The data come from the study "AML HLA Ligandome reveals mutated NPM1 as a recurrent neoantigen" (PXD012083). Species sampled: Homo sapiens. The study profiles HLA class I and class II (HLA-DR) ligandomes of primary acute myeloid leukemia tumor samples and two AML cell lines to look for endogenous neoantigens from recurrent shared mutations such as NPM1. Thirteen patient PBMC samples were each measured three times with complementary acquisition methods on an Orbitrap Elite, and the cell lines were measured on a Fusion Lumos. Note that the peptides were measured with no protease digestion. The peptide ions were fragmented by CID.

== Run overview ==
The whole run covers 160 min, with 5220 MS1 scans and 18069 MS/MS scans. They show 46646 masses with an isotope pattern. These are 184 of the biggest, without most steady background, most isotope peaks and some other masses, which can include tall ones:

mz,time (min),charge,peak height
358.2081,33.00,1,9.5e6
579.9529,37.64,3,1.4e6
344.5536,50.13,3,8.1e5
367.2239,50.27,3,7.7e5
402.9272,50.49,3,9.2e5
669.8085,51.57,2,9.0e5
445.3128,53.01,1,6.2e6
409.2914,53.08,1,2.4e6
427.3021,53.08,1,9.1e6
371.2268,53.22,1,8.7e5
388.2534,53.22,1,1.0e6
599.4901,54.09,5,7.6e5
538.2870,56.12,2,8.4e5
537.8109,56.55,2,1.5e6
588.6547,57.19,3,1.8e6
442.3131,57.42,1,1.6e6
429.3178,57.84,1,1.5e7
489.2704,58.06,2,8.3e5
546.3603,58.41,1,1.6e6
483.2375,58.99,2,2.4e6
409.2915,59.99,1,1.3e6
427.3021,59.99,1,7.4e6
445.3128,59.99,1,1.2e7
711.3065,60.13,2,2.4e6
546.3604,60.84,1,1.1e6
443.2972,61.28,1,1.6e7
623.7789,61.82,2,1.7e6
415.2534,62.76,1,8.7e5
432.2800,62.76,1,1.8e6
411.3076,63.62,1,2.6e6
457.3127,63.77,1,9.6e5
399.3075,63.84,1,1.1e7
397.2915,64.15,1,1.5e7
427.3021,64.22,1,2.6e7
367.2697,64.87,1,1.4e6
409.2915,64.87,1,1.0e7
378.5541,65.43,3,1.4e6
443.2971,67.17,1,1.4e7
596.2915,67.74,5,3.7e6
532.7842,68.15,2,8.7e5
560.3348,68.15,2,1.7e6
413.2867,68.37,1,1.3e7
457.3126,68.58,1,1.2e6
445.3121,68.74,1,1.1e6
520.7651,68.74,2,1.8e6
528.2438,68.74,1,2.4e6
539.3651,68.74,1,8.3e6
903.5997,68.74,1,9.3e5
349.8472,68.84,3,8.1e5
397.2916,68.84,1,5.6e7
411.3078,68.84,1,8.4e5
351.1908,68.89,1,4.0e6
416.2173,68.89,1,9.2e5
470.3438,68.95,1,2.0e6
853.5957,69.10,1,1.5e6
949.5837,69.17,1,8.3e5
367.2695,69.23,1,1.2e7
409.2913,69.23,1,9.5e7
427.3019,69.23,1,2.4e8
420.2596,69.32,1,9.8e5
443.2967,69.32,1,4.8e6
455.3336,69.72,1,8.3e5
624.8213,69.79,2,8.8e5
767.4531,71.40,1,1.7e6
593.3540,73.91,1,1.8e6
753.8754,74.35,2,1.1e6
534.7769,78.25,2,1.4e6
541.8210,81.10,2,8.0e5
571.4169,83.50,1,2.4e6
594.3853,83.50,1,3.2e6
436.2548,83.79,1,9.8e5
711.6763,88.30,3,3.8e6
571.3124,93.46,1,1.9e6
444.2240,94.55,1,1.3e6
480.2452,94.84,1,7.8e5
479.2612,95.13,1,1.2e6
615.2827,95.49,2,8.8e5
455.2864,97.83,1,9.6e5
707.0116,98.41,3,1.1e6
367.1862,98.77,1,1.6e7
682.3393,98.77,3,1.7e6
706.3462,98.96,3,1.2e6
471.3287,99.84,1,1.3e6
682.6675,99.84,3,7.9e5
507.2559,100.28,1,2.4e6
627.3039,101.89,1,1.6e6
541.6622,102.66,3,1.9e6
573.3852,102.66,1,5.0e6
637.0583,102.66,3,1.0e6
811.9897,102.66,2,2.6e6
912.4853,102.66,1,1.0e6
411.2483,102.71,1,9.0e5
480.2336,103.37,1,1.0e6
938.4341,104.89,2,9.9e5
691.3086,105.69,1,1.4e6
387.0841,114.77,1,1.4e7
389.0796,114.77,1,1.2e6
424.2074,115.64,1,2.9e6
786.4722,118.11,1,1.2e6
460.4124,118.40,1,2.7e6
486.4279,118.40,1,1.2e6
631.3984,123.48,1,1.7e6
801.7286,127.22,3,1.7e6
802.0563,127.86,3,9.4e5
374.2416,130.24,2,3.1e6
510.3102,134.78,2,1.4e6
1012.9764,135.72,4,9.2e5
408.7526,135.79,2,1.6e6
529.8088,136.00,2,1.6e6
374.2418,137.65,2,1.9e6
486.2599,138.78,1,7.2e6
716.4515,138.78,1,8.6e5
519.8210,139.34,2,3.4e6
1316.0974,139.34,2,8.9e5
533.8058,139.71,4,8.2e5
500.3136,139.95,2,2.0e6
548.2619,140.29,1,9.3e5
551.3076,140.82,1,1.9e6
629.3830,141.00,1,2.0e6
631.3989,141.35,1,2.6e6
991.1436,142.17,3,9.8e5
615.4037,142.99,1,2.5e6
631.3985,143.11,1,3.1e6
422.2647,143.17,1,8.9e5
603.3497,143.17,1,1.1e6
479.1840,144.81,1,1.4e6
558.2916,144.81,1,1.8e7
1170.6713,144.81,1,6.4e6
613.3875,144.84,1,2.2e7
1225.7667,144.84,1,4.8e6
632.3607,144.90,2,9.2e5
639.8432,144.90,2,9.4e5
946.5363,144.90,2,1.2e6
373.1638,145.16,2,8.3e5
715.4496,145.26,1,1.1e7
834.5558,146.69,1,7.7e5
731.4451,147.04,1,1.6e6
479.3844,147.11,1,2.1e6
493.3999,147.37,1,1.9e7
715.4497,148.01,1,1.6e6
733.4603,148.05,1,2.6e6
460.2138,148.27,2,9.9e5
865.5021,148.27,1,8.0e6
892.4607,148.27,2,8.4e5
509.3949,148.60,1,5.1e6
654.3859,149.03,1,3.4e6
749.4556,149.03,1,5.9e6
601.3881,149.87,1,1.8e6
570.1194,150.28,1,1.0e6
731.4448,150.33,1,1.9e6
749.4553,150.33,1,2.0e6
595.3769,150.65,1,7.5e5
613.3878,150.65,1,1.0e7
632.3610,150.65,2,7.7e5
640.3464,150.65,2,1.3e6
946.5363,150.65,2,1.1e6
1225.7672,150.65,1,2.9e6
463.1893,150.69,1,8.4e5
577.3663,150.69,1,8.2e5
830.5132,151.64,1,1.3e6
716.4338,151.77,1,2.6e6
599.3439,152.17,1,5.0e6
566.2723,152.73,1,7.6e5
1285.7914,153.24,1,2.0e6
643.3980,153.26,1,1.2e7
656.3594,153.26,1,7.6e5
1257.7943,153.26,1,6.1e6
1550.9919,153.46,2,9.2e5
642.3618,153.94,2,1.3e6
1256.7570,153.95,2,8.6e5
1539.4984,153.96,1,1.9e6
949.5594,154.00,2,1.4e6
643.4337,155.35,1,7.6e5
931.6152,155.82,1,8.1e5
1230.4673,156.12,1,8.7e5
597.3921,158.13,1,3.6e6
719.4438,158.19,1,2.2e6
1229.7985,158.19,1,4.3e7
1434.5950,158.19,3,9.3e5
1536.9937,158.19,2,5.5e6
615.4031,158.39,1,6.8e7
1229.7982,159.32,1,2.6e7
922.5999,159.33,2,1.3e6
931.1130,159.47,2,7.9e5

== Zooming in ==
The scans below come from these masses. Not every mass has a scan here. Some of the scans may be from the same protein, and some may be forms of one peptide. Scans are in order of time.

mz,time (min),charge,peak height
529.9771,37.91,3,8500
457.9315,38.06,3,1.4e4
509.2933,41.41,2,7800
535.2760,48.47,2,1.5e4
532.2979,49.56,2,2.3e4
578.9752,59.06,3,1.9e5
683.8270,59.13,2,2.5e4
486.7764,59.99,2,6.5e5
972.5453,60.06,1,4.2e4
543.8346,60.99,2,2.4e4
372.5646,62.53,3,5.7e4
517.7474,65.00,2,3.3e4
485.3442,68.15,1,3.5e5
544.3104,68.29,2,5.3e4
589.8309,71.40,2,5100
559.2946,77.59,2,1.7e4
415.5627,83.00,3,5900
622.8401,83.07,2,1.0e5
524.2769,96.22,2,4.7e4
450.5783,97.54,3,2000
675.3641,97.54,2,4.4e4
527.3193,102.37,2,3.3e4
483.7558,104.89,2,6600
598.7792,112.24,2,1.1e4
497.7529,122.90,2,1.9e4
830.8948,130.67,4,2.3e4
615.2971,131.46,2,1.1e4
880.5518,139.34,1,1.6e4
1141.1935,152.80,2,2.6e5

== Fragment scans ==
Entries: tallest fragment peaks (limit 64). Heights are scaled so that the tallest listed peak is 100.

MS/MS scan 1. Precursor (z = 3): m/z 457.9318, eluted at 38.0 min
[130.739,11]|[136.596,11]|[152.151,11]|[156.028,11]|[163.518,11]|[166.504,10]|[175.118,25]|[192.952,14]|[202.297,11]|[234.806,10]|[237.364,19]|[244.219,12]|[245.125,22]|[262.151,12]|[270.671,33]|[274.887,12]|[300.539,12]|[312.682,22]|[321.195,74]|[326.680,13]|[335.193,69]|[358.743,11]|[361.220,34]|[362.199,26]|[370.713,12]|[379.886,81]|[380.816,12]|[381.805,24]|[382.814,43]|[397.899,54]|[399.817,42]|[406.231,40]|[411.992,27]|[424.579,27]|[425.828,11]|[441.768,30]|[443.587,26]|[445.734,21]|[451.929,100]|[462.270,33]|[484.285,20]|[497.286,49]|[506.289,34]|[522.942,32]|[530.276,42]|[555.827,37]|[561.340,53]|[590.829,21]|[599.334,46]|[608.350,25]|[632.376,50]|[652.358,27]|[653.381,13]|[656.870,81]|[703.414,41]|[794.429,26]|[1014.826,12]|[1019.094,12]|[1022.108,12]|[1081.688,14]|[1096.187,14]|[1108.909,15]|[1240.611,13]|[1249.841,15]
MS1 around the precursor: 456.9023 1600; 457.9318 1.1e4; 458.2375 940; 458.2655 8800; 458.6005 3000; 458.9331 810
Labelled peaks: y1 +R = 175.118 | y2 +S = 262.151 | y3 +V = 361.220 | y4 +T = 462.270 | y5 +V = 561.340 | y6 +A = 632.376 | y7 +A = 703.414 | y11(2+) = 608.350 | b4(2+) = 270.671 | b5(2+) +E = 335.193 | b6(2+) +A = 370.713 | b7(2+) +A = 406.231 | b9(2+) +VT = 506.289 | b10(2+) +V = 555.827 | b11(2+) +S = 599.334 | y2-NH3 = 245.125 | b5-NH3 = 652.358 | b5-NH3(2+) = 326.680 | b6-NH3(2+) = 362.199 | b7-NH3 = 794.429 | b9-H2O(2+) = 497.286 | b11-NH3(2+) = 590.829 | precursor-H2O(3+) = 451.929
Proposed peptide: RRLNEAAVTVSR (confident)
From: Cyclin-D1-binding protein 1 (CCNDBP1, O95273)

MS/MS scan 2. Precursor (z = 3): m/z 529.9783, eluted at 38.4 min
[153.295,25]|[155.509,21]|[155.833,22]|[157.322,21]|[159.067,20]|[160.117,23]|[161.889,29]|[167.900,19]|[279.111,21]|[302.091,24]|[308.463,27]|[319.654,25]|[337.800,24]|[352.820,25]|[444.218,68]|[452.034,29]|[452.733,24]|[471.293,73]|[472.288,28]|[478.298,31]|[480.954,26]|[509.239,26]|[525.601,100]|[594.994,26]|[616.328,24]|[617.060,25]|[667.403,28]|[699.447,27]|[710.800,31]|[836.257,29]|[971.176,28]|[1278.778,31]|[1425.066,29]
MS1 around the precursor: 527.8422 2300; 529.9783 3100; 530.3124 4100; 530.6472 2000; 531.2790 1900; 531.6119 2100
Labelled peaks: no assignments
Proposed peptide: no confident match

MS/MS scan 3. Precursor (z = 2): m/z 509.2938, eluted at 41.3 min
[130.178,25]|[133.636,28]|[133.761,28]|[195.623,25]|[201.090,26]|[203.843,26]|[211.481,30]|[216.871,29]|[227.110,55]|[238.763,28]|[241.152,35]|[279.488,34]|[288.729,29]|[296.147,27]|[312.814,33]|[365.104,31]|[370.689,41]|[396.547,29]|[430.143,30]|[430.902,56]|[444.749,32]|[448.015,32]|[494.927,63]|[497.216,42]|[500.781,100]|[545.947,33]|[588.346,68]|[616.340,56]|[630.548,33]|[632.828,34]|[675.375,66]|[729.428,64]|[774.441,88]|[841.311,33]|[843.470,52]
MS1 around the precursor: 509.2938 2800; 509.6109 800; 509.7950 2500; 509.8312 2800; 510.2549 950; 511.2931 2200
Labelled peaks: y5 = 588.346 | y6 +S = 675.375 | y7 +V = 774.441 | b6 = 616.340 | b7 +L = 729.428 | b8 +N = 843.470 | b2-NH3 = 227.110 | precursor-NH3(2+) = 500.781
Proposed peptide: SRVSSVLNR (confident)
From: Nuclear receptor 2C2-associated protein (NR2C2AP, Q86WQ0)

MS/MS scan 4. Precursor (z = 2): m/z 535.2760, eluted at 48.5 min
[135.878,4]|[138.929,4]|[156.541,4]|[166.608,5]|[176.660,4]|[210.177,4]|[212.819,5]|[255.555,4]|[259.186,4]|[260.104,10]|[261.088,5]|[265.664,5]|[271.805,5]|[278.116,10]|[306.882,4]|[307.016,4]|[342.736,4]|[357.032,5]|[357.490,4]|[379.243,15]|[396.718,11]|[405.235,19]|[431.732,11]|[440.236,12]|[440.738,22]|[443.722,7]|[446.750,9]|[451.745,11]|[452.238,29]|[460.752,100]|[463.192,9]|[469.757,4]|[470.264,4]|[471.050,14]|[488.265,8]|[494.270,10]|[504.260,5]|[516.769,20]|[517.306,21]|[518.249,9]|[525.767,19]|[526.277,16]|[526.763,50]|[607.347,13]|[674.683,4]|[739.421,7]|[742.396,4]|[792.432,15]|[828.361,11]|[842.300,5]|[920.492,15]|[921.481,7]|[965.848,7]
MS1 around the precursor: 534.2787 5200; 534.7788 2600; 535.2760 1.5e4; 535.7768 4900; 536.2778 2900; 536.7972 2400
Labelled peaks: y2 +QM = 278.116 | y4 +NA = 463.192 | y7 +HDI = 828.361 | b3 +KLH = 379.243 | b4 +D = 494.270 | b5 +I = 607.347 | b7 +NA = 792.432 | b7(2+) = 396.718 | b8 +Q = 920.492 | b8(2+) = 460.752 | y2-H2O = 260.104 | y2-NH3 = 261.088 | b8-H2O(2+) = 451.745 | b8-NH3(2+) = 452.238 | precursor-NH3(2+) = 526.763
Proposed peptide: KLHDINAQM (confident)
From: AP-2 complex subunit beta (AP2B1, P63010)

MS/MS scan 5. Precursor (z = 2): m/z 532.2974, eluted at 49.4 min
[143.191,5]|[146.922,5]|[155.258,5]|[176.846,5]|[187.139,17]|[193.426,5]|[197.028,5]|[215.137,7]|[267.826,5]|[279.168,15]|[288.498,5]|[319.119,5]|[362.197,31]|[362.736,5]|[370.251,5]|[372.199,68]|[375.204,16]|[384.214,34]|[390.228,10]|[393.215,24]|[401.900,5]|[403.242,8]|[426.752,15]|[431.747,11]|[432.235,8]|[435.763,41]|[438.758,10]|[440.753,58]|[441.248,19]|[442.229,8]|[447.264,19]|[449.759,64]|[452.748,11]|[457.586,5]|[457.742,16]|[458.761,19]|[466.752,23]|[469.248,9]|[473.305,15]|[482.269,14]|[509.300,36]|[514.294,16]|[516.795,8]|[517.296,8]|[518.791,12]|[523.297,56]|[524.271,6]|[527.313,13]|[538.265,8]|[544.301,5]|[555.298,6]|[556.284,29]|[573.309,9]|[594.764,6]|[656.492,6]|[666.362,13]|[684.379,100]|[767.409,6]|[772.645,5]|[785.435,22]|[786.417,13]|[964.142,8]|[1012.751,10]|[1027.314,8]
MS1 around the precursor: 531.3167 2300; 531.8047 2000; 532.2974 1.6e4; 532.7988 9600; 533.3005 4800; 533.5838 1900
Labelled peaks: y2 +LF = 279.168 | b3 +RSQ = 372.199 | b4 +P = 469.248 | b5 +S = 556.284 | b6 +K = 684.379 | b7 +T = 785.435 | b7(2+) = 393.215 | b8(2+) +L = 449.759 | b5-H2O = 538.265 | b6-H2O = 666.362 | b7-H2O = 767.409 | b7-H2O(2+) = 384.214 | b8-H2O(2+) = 440.753 | b8-NH3(2+) = 441.248 | precursor-H2O(2+) = 523.297 | internal TL = 215.137
Proposed peptide: RSQPSKTLF (confident)
From: Nucleolin (NCL, P19338)

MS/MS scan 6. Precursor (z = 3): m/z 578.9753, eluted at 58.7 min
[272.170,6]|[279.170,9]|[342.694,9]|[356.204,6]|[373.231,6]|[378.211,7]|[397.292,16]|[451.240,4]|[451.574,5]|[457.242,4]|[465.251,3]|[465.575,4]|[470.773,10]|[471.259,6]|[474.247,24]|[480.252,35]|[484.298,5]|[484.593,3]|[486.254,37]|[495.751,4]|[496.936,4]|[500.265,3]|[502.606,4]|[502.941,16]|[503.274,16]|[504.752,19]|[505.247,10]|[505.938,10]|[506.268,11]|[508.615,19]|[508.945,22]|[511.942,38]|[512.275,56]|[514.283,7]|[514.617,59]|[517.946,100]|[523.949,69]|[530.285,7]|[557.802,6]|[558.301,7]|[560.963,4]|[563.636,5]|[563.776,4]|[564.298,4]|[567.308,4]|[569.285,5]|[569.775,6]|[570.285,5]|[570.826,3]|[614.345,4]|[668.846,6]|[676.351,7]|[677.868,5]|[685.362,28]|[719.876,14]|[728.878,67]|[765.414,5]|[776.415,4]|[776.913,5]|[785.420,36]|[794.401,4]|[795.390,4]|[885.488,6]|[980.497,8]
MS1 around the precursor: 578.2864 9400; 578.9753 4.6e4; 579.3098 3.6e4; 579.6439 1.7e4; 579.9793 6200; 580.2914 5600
Labelled peaks: y2 +LF = 279.170 | y5 +PTS = 564.298 | y8 +SSG = 795.390 | y10 +GK = 980.497 | b4 = 356.204 | b5 +K = 484.298 | b7(2+) +EA = 342.694 | b8(2+) +A = 378.211 | b10(2+) +GK = 470.773 | b11(2+) +S = 514.283 | b12(2+) +S = 557.802 | b15(2+) +GPT = 685.362 | b16(2+) +S = 728.878 | b17(2+) +L = 785.420 | b15-H2O(2+) = 676.351 | b16-H2O(2+) = 719.876 | b17-H2O(2+) = 776.415 | b17-NH3(2+) = 776.913 | b12(2+) 13C = 558.301
Proposed peptide: RGAAKEAAGKSSGPTSLF (confident)
From: Heterogeneous nuclear ribonucleoprotein U (HNRNPU, Q00839)

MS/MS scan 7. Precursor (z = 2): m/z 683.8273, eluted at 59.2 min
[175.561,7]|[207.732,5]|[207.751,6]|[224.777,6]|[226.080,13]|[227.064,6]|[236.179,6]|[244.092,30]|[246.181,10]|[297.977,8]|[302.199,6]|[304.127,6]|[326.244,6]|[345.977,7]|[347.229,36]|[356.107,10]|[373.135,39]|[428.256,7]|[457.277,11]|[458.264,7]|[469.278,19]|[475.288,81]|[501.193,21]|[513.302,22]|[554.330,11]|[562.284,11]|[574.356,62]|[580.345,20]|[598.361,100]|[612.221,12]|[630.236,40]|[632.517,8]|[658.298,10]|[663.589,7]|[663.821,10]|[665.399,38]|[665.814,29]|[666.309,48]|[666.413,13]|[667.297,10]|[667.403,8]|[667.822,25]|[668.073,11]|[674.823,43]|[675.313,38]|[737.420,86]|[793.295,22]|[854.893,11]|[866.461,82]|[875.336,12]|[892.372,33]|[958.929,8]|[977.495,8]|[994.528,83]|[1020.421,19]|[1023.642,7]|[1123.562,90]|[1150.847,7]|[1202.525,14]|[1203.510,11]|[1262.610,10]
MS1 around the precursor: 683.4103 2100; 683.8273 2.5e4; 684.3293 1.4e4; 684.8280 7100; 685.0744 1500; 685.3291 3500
Labelled peaks: y2 +VK = 246.181 | y3 +T = 347.229 | y4 +Q = 475.288 | y5 +V = 574.356 | y6 +Y = 737.420 | y7 +E = 866.461 | y8 +Q = 994.528 | y9 +E = 1123.562 | y9(2+) = 562.284 | b2 +NE = 244.092 | b3 +E = 373.135 | b4 +Q = 501.193 | b5 +E = 630.236 | b6 +Y = 793.295 | b7 +V = 892.372 | b8 +Q = 1020.421 | y4-H2O = 457.277 | y4-NH3 = 458.264 | y8-NH3 = 977.495 | b2-H2O = 226.080 | b2-NH3 = 227.064 | b3-NH3 = 356.107 | b5-H2O = 612.221 | b7-NH3 = 875.336 | b10-H2O = 1202.525 | b10-NH3 = 1203.510 | precursor-H2O(2+) = 674.823 | precursor-NH3(2+) = 675.313
Proposed peptide: NEEQEYVQTVK (confident)
From: Annexin A1 (ANXA1, P04083)

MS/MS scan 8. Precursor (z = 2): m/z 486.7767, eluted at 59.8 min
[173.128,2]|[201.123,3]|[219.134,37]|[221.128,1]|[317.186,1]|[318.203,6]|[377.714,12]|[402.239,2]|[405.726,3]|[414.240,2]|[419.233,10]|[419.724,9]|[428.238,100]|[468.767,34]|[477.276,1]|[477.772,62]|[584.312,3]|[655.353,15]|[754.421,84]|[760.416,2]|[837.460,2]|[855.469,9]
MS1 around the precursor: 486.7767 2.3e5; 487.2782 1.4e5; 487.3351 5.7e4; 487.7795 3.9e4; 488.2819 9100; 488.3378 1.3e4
Labelled peaks: y2 +TV = 219.134 | y3 +V = 318.203 | b5 = 584.312 | b6 +A = 655.353 | b7 +V = 754.421 | b7(2+) = 377.714 | b8 +T = 855.469 | b8(2+) = 428.238 | y2-H2O = 201.123 | b8-H2O = 837.460 | b8-H2O(2+) = 419.233 | b8-NH3(2+) = 419.724 | precursor-H2O(2+) = 477.772
Proposed peptide: RLNEAAVTV (confident)
From: Cyclin-D1-binding protein 1 (CCNDBP1, O95273)

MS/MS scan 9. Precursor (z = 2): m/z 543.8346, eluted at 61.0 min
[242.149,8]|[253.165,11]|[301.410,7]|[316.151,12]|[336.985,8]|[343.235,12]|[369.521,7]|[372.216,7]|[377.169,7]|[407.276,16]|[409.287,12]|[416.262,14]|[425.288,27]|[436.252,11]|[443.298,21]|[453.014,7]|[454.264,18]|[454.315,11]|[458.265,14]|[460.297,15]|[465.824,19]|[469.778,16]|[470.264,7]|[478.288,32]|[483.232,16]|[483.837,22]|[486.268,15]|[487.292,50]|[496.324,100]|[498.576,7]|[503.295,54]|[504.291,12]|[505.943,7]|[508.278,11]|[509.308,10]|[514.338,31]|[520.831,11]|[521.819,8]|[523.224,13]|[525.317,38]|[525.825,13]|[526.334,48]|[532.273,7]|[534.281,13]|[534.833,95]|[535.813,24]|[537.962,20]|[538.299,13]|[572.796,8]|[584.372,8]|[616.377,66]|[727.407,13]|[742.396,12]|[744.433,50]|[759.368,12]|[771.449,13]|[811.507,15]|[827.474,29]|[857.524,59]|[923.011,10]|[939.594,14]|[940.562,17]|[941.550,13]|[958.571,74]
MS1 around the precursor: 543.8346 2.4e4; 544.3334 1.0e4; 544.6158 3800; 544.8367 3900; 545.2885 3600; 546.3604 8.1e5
Labelled peaks: y3 +RQL = 416.262 | y4 +S = 503.295 | y5 +L = 616.377 | y6 +Q = 744.433 | y7 +L = 857.524 | y8 +T = 958.571 | b3 +KTL = 343.235 | b5 +QL = 584.372 | b8(2+) +SRQ = 478.288 | y2-H2O = 242.149 | y4-NH3 = 486.268 | y6-NH3 = 727.407 | y8-H2O = 940.562 | y8-NH3 = 941.550 | b4-NH3 = 454.264 | b8-NH3(2+) = 469.778 | precursor-H2O(2+) = 534.833
Proposed peptide: KTLQLSRQL (confident)
From: G-protein-signaling modulator 1 (GPSM1, Q86YR5)

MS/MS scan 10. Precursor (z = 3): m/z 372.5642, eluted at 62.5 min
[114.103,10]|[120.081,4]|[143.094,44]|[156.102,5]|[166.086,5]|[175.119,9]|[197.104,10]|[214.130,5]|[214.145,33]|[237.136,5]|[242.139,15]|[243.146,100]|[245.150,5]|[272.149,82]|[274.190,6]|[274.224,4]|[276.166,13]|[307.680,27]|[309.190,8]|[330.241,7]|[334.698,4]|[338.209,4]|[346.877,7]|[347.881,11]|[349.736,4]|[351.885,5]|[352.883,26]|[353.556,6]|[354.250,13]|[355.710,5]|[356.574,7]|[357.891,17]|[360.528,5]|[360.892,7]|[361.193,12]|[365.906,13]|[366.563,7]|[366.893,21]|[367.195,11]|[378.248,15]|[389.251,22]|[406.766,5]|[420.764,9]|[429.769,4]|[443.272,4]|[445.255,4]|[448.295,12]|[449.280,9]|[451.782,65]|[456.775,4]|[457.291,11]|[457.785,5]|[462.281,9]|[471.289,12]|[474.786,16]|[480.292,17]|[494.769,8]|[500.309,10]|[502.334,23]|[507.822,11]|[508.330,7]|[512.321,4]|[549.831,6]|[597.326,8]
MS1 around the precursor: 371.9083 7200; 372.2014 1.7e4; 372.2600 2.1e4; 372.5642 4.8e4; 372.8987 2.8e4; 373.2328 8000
Labelled peaks: y1 +R = 175.119 | y2 +T = 276.166 | y3 +L = 389.251 | y4 +L = 502.334 | y6(2+) +PR = 378.248 | y7(2+) +F = 451.782 | y8(3+) +R = 353.556 | b2 +GR = 214.130 | b5(2+) +FPR = 307.680 | b7(2+) +LL = 420.764 | b8(2+) +T = 471.289 | y7-NH3(2+) = 443.272 | b2-NH3 = 197.104 | b5-NH3 = 597.326 | b6-NH3(2+) = 355.710 | b8-H2O(2+) = 462.281 | precursor-H2O(3+) = 366.563 | precursor-NH3(3+) = 366.893 | imm F = 120.081
Proposed peptide: GRFPRLLTR (confident)
From: COMM domain-containing protein 10 (COMMD10, Q9Y6G5)

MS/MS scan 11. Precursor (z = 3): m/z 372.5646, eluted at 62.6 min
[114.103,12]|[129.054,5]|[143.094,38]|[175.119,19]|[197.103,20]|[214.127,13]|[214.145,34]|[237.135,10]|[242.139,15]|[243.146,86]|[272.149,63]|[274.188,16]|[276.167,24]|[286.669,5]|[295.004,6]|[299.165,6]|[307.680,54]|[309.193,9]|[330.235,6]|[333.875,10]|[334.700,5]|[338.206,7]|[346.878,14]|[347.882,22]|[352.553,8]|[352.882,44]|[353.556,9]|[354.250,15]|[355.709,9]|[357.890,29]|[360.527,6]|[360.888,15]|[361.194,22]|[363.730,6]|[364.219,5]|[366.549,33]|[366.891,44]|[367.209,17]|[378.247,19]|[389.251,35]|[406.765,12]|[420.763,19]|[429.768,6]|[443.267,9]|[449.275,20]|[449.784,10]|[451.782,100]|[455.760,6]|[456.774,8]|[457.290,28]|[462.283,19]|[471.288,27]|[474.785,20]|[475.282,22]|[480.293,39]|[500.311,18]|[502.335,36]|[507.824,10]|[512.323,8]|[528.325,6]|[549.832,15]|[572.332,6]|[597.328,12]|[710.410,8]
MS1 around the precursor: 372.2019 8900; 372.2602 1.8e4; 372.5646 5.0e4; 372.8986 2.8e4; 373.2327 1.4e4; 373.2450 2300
Same precursor as scan 10 and at about the same time. Recurring here: that scan's b8(2+), y1, y2, y3, y4, y6(2+), y7(2+) and y8(3+).
Labelled peaks: y1 +R = 175.119 | y2 +T = 276.167 | y3 +L = 389.251 | y4 +L = 502.335 | y6(2+) +PR = 378.247 | y7(2+) +F = 451.782 | y8(3+) +R = 353.556 | b2 +GR = 214.127 | b3 +F = 361.194 | b5(2+) +PR = 307.680 | b6(2+) +L = 364.219 | b7(2+) +L = 420.763 | b8(2+) +T = 471.288 | y7-NH3(2+) = 443.267 | b2-NH3 = 197.103 | b5-NH3 = 597.328 | b5-NH3(2+) = 299.165 | b6-NH3 = 710.410 | b6-NH3(2+) = 355.709 | b8-H2O(2+) = 462.283 | precursor-NH3(3+) = 366.891
Proposed peptide: GRFPRLLTR (confident)
From: COMM domain-containing protein 10 (COMMD10, Q9Y6G5)

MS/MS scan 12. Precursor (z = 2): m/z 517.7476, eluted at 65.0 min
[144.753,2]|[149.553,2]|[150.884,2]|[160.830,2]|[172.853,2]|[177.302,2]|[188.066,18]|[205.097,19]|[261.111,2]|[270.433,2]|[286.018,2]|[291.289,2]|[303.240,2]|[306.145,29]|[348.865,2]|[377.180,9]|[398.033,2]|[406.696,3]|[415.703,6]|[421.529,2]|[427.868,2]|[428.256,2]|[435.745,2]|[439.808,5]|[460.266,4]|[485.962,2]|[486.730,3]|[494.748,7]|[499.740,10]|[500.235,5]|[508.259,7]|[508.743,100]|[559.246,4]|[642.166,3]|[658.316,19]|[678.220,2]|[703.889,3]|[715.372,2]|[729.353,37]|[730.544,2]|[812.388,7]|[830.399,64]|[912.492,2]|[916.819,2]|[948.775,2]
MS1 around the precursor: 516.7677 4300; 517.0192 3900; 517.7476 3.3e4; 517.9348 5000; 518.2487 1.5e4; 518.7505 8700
Labelled peaks: y1 +W = 205.097 | y2 +T = 306.145 | y3 +A = 377.180 | b5 = 559.246 | b6 +V = 658.316 | b7 +A = 729.353 | b8 +T = 830.399 | b8(2+) = 415.703 | b8-H2O = 812.388 | b8-H2O(2+) = 406.696 | precursor-H2O(2+) = 508.743
Proposed peptide: SAREDVATW (probable)
From: Nucleolar protein 14 (NOP14, P78316)

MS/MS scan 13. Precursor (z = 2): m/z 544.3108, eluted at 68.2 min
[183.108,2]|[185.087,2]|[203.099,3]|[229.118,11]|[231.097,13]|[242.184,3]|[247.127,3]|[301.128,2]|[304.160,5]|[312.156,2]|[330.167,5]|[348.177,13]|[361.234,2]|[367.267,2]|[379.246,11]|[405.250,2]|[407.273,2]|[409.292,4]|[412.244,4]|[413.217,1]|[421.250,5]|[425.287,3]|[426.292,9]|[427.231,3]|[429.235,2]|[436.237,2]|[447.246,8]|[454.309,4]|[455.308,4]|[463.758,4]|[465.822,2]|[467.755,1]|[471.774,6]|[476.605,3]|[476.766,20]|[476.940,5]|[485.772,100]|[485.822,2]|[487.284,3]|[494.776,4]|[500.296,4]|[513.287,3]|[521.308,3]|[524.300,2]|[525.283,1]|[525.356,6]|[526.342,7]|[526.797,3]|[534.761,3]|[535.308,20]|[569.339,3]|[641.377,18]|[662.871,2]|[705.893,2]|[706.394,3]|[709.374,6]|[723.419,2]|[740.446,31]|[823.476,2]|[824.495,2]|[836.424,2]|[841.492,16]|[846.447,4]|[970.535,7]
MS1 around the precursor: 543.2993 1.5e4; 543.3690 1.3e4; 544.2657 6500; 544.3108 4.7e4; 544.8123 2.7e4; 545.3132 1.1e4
Labelled peaks: y2 +EV = 247.127 | y3 +T = 348.177 | y4 +V = 447.246 | y6 +YV = 709.374 | b2 +KL = 242.184 | b3 +H = 379.246 | b5 +YV = 641.377 | b6 +V = 740.446 | b7 +T = 841.492 | b7(2+) = 421.250 | b8 +E = 970.535 | b8(2+) = 485.772 | y2-H2O = 229.118 | y3-H2O = 330.167 | y4-H2O = 429.235 | b3-H2O = 361.234 | b4-H2O = 524.300 | b4-NH3 = 525.283 | b6-NH3 = 723.419 | b7-H2O = 823.476 | b7-H2O(2+) = 412.244 | b8-H2O(2+) = 476.766 | precursor-H2O(2+) = 535.308 | internal TE = 231.097 | internal HY = 301.128
Proposed peptide: KLHYVVTEV (confident)
From: Transformation/transcription domain-associated protein (TRRAP, Q9Y4A5)

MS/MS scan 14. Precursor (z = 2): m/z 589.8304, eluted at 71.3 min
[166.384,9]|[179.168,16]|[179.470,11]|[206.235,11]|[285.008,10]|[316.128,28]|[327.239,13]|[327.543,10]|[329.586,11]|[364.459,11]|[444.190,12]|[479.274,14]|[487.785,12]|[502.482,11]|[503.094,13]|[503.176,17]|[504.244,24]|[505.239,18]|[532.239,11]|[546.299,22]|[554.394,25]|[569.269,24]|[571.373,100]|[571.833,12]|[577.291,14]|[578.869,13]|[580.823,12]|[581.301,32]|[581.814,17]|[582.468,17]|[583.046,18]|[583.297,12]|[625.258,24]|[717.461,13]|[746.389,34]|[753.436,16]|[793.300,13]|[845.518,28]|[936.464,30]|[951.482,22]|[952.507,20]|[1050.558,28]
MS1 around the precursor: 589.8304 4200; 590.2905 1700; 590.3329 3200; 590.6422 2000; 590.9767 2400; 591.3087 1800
Labelled peaks: y4 = 625.258 | y7 +VKV = 951.482 | y8 +V = 1050.558 | b3 +KVV = 327.239 | b5 +KV = 554.394 | b6 +Y = 717.461 | b7 +Q = 845.518 | b8(2+) +E = 487.785 | y2-H2O = 316.128 | y3-H2O = 444.190 | b8-NH3(2+) = 479.274 | precursor-H2O(2+) = 580.823
Proposed peptide: KVVKVYQEW (confident)
From: Ral GTPase-activating protein subunit alpha-1 (RALGAPA1, Q6GYQ0)

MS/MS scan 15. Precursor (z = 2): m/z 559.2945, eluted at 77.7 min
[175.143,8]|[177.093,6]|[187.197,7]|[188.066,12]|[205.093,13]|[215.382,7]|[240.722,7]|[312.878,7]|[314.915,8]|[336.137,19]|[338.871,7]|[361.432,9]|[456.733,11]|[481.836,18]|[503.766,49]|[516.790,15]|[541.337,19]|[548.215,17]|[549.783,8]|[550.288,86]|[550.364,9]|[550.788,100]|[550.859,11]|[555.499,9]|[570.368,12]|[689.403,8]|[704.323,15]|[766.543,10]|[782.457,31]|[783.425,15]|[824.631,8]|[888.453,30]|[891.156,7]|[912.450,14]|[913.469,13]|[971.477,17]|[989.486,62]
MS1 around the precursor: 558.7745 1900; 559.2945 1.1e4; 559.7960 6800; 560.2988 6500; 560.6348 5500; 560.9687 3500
Labelled peaks: y1 +W = 205.093 | y2 +M = 336.137 | y4 +PD = 548.215 | y5 +R = 704.323 | y7 +AL = 888.453 | y8 +T = 989.486 | b5 = 570.368 | b7 +PD = 782.457 | y8-H2O = 971.477 | precursor-H2O(2+) = 550.288 | precursor-NH3(2+) = 550.788
Proposed peptide: KTALRPDMW (confident)
From: Transformation/transcription domain-associated protein (TRRAP, Q9Y4A5)

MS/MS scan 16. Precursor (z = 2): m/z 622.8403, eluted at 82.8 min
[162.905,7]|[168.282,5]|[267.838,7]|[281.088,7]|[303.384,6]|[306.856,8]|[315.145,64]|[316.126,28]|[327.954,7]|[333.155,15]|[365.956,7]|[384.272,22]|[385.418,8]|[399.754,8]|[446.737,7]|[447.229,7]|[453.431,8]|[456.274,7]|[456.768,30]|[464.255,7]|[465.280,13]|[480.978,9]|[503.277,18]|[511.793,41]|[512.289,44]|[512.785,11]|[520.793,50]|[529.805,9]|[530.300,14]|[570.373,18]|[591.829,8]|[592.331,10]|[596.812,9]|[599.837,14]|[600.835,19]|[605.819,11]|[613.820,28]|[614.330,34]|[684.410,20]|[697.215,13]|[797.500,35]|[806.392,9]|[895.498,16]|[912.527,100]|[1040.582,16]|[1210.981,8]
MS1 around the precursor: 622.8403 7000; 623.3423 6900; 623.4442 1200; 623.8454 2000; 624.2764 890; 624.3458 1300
Labelled peaks: y2 +QW = 333.155 | b3 +RVK = 384.272 | b5 +SV = 570.373 | b6 +N = 684.410 | b7 +L = 797.500 | b8 +D = 912.527 | b8(2+) = 456.768 | b9 +Q = 1040.582 | b9(2+) = 520.793 | y2-H2O = 315.145 | y2-NH3 = 316.126 | b8-NH3 = 895.498 | b9-H2O(2+) = 511.793 | precursor-NH3(2+) = 614.330
Proposed peptide: RVKSVNLDQW (confident)
From: Stromal membrane-associated protein 1 (SMAP1, Q8IYB5) (or a close relative)

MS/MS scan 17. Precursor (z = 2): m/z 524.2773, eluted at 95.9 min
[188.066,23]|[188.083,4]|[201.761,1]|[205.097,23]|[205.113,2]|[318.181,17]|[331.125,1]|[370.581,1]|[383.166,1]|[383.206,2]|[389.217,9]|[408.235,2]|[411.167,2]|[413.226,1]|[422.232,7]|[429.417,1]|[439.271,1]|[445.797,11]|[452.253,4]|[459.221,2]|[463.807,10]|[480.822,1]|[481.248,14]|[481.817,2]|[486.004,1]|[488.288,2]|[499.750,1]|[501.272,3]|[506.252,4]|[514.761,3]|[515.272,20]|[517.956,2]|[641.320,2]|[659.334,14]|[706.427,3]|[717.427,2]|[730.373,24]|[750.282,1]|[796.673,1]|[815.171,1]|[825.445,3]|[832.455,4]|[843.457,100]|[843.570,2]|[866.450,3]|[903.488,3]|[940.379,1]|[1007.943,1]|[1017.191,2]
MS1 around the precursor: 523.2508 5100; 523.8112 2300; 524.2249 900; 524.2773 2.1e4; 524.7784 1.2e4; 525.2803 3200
Labelled peaks: y1 +W = 205.097 | y2 +L = 318.181 | y3 +A = 389.217 | y4 +V = 488.288 | y6 +KT = 717.427 | y7 +D = 832.455 | y8 +A = 903.488 | y8(2+) = 452.253 | b4 = 331.125 | b5 +K = 459.221 | b7 +TV = 659.334 | b8 +A = 730.373 | b9 +L = 843.457 | b9(2+) = 422.232 | b7-H2O = 641.320 | b9-H2O = 825.445 | b9-H2O(2+) = 413.226 | precursor-H2O(2+) = 515.272
Proposed peptide: GSADKTVALW (confident)
From: Histone-binding protein RBBP4 (RBBP4, Q09028) (or a close relative)

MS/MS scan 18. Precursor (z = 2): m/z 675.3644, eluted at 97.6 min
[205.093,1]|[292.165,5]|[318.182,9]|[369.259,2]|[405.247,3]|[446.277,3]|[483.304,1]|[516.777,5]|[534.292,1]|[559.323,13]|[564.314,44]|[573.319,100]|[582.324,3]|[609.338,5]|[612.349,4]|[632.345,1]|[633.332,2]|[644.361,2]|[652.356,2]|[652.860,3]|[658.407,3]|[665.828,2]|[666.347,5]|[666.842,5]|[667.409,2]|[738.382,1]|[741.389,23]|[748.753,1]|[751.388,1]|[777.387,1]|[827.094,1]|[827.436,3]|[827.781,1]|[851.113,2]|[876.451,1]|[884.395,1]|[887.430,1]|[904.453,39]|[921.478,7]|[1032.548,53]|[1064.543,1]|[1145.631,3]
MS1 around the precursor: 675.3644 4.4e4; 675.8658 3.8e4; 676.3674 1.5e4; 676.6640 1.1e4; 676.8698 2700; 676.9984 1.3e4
Labelled peaks: y2 +IW = 318.182 | y3 +K = 446.277 | y4 +Y = 609.338 | y5 +E = 738.382 | b3 +RVI = 369.259 | b4 +N = 483.304 | b5 +E = 612.349 | b6 +E = 741.389 | b7 +Y = 904.453 | b8 +K = 1032.548 | b8(2+) = 516.777 | b9 +I = 1145.631 | b9(2+) = 573.319 | b7-NH3 = 887.430 | b9-H2O(2+) = 564.314 | internal YK = 292.165 | internal YKI = 405.247 | internal EYKI = 534.292
Proposed peptide: RVINEEYKIW (confident)
From: Histone-binding protein RBBP4 (RBBP4, Q09028) (or a close relative)

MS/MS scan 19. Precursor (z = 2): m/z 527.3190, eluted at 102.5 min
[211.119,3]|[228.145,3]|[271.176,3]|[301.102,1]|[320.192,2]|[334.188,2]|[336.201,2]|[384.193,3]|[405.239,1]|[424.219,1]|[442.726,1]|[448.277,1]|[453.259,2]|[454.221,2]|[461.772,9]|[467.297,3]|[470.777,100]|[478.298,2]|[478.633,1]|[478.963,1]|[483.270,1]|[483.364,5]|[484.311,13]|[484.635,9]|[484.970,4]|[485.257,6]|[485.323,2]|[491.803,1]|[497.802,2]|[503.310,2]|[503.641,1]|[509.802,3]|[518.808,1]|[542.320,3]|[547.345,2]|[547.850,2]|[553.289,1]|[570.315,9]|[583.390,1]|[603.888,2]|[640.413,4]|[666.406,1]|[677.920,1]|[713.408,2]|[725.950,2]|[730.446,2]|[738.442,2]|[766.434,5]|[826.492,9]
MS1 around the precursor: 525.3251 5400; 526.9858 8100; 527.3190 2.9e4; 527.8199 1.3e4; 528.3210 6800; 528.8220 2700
Labelled peaks: y5 = 583.390 | y6 +G = 640.413 | y7 +W = 826.492 | y8(2+) +R = 491.803 | b2 +AR = 228.145 | b5 +WGV = 570.315 | b6(2+) +P = 334.188 | b7 +V = 766.434 | b8(2+) +R = 461.772 | y2-NH3 = 271.176 | y4-NH3 = 467.297 | y7-NH3(2+) = 405.239 | b2-NH3 = 211.119 | b4-NH3 = 454.221 | b5-NH3 = 553.289 | b8-NH3(2+) = 453.259 | a5 = 542.320 | a7 = 738.442 | precursor-NH3(2+) = 518.808
Proposed peptide: ARWGVPVRL (confident)
From: Protein NYNRIN (NYNRIN, Q9P2P1)

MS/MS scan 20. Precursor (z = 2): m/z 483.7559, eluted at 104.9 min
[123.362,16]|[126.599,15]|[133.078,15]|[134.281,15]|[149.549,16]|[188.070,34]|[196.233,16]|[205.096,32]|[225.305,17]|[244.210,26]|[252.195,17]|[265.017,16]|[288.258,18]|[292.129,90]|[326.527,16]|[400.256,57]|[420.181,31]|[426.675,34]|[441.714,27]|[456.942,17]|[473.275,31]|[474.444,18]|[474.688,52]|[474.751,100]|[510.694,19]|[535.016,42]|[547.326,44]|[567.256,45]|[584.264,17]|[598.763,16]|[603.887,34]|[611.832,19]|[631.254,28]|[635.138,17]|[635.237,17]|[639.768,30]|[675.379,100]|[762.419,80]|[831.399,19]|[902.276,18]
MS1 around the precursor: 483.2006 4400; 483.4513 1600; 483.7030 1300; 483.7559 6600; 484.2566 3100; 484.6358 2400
Labelled peaks: y1 +W = 205.096 | y2 +S = 292.129 | y4 +GA = 420.181 | y5 +F = 567.256 | b4 = 400.256 | b5 +F = 547.326 | b7 +GA = 675.379 | b8 +S = 762.419 | precursor-H2O(2+) = 474.751
Proposed peptide: KATVFGASW (confident)
From: Homeobox protein Hox-A9 (HOXA9, P31269)

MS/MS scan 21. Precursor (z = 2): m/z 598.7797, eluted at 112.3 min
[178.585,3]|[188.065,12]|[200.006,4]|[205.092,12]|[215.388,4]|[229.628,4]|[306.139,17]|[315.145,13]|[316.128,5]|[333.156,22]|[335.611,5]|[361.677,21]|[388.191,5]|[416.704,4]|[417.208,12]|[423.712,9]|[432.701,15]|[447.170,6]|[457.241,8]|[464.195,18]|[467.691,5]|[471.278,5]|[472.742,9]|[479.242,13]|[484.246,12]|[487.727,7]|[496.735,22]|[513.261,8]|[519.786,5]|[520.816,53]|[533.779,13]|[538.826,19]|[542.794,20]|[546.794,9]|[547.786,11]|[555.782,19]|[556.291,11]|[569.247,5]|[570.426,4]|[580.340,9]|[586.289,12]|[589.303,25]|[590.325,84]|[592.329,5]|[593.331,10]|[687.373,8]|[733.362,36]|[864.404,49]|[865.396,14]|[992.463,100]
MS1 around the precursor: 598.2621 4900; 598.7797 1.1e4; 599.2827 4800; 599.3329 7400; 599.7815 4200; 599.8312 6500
Labelled peaks: y2 +QW = 333.156 | y3 +M = 464.195 | b5 = 586.289 | b6 +F = 733.362 | b7 +M = 864.404 | b7(2+) = 432.701 | b8 +Q = 992.463 | b8(2+) = 496.735 | y2-H2O = 315.145 | y2-NH3 = 316.128 | y3-NH3 = 447.170 | b8-H2O(2+) = 487.727
Proposed peptide: RAQETFMQW (probable)
From: Monoacylglycerol lipase ABHD2 (ABHD2, P08910)

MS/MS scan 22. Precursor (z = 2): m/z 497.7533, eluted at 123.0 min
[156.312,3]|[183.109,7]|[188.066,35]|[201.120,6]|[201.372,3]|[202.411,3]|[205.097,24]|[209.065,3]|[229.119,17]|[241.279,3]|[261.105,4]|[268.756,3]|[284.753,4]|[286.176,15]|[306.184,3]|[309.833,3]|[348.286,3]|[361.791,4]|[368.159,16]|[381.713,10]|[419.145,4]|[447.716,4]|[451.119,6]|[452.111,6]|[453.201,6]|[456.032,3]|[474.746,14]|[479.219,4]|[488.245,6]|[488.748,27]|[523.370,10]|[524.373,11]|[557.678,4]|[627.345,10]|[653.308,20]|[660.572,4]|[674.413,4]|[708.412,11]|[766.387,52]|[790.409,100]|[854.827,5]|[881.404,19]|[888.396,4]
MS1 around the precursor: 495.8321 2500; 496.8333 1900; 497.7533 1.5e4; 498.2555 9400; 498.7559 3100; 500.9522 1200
Labelled peaks: y1 +W = 205.097 | y2 +Y = 368.159 | y4 +RE = 653.308 | y5 +I = 766.387 | b2 +ID = 229.119 | b5 +IRE = 627.345 | b6 +Y = 790.409 | precursor-H2O(2+) = 488.748
Proposed peptide: IDIREYW (probable)

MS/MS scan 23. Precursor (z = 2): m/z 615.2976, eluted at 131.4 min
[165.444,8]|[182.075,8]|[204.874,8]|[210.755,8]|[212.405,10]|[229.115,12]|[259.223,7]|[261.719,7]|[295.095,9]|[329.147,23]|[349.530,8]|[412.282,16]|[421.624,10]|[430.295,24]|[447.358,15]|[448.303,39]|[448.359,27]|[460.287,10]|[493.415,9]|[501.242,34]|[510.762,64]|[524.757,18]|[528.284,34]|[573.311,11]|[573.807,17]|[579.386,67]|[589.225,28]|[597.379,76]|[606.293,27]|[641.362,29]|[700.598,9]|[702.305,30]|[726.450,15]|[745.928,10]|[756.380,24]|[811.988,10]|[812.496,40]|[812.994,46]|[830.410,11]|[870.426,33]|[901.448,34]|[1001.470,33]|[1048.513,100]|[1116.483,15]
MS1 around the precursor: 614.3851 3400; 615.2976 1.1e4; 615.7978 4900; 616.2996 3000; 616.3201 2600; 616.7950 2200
Labelled peaks: y2 +FY = 329.147 | y4 +KA = 528.284 | y5 +I = 641.362 | y6 +D = 756.380 | y7 +N = 870.426 | y8 +M = 1001.470 | y8(2+) = 501.242 | y9 +D = 1116.483 | b2 +ID = 229.115 | b5 +MND = 589.225 | b6 +I = 702.305 | b7 +K = 830.410 | b8 +A = 901.448 | b9 +F = 1048.513 | b9(2+) = 524.757 | precursor-H2O(2+) = 606.293 | internal IKAF = 460.287
Proposed peptide: IDMNDIKAFY (confident)
From: Annexin A1 (ANXA1, P04083)

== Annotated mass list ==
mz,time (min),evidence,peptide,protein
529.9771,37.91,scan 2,no label,-
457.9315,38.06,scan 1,RRLNEAAVTVSR,CCNDBP1
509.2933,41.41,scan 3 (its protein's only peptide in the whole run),SRVSSVLNR,NR2C2AP (rests on one peptide)
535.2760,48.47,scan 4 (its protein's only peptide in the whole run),KLHDINAQM,AP2B1 (rests on one peptide)
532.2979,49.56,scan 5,RSQPSKTLF,NCL
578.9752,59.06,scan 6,RGAAKEAAGKSSGPTSLF,HNRNPU
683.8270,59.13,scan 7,NEEQEYVQTVK,ANXA1
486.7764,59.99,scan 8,RLNEAAVTV,CCNDBP1
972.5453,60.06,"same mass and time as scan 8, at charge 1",RLNEAAVTV,CCNDBP1
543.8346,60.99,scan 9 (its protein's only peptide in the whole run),KTLQLSRQL,GPSM1 (rests on one peptide)
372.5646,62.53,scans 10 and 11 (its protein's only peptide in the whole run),GRFPRLLTR,COMMD10 (rests on one peptide)
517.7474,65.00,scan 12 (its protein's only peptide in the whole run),SAREDVATW,NOP14 (rests on one peptide)
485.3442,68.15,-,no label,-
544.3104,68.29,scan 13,KLHYVVTEV,TRRAP
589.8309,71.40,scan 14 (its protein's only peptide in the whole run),KVVKVYQEW,RALGAPA1 (rests on one peptide)
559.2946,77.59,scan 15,KTALRPDMW,TRRAP
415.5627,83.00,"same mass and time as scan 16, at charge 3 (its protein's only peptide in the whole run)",RVKSVNLDQW,SMAP1 (or a close relative) (rests on one peptide)
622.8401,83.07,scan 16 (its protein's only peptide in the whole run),RVKSVNLDQW,SMAP1 (or a close relative) (rests on one peptide)
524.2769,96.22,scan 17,GSADKTVALW,RBBP4 (or a close relative)
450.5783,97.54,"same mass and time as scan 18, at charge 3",RVINEEYKIW,RBBP4 (or a close relative)
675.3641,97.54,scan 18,RVINEEYKIW,RBBP4 (or a close relative)
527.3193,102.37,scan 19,ARWGVPVRL,NYNRIN
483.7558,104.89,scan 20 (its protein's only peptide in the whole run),KATVFGASW,HOXA9 (rests on one peptide)
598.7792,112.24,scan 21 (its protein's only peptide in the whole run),RAQETFMQW,ABHD2 (rests on one peptide)
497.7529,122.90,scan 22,IDIREYW,-
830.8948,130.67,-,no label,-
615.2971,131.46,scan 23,IDMNDIKAFY,ANXA1
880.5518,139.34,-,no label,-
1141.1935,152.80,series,"probably an ethoxylated polymer, one of a series with steps of C2H4O",-

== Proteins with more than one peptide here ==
- Scans 1 and 8: 2 peptides of Cyclin-D1-binding protein 1 (CCNDBP1, O95273). These scans cover residues 54-65 of its 360 residues.
- Scans 7 and 23: 2 peptides of Annexin A1 (ANXA1, P04083). These scans cover residues 16-26 and 306-315 of its 346 residues.
- Scans 13 and 15: 2 peptides of Transformation/transcription domain-associated protein (TRRAP, Q9Y4A5). These scans cover residues 911-919 and 2131-2139 of its 3859 residues.
- Scans 17 and 18: 2 peptides of Histone-binding protein RBBP4 (RBBP4, Q09028). These scans cover residues 15-24 and 292-301 of its 425 residues. Each could also come from a close relative.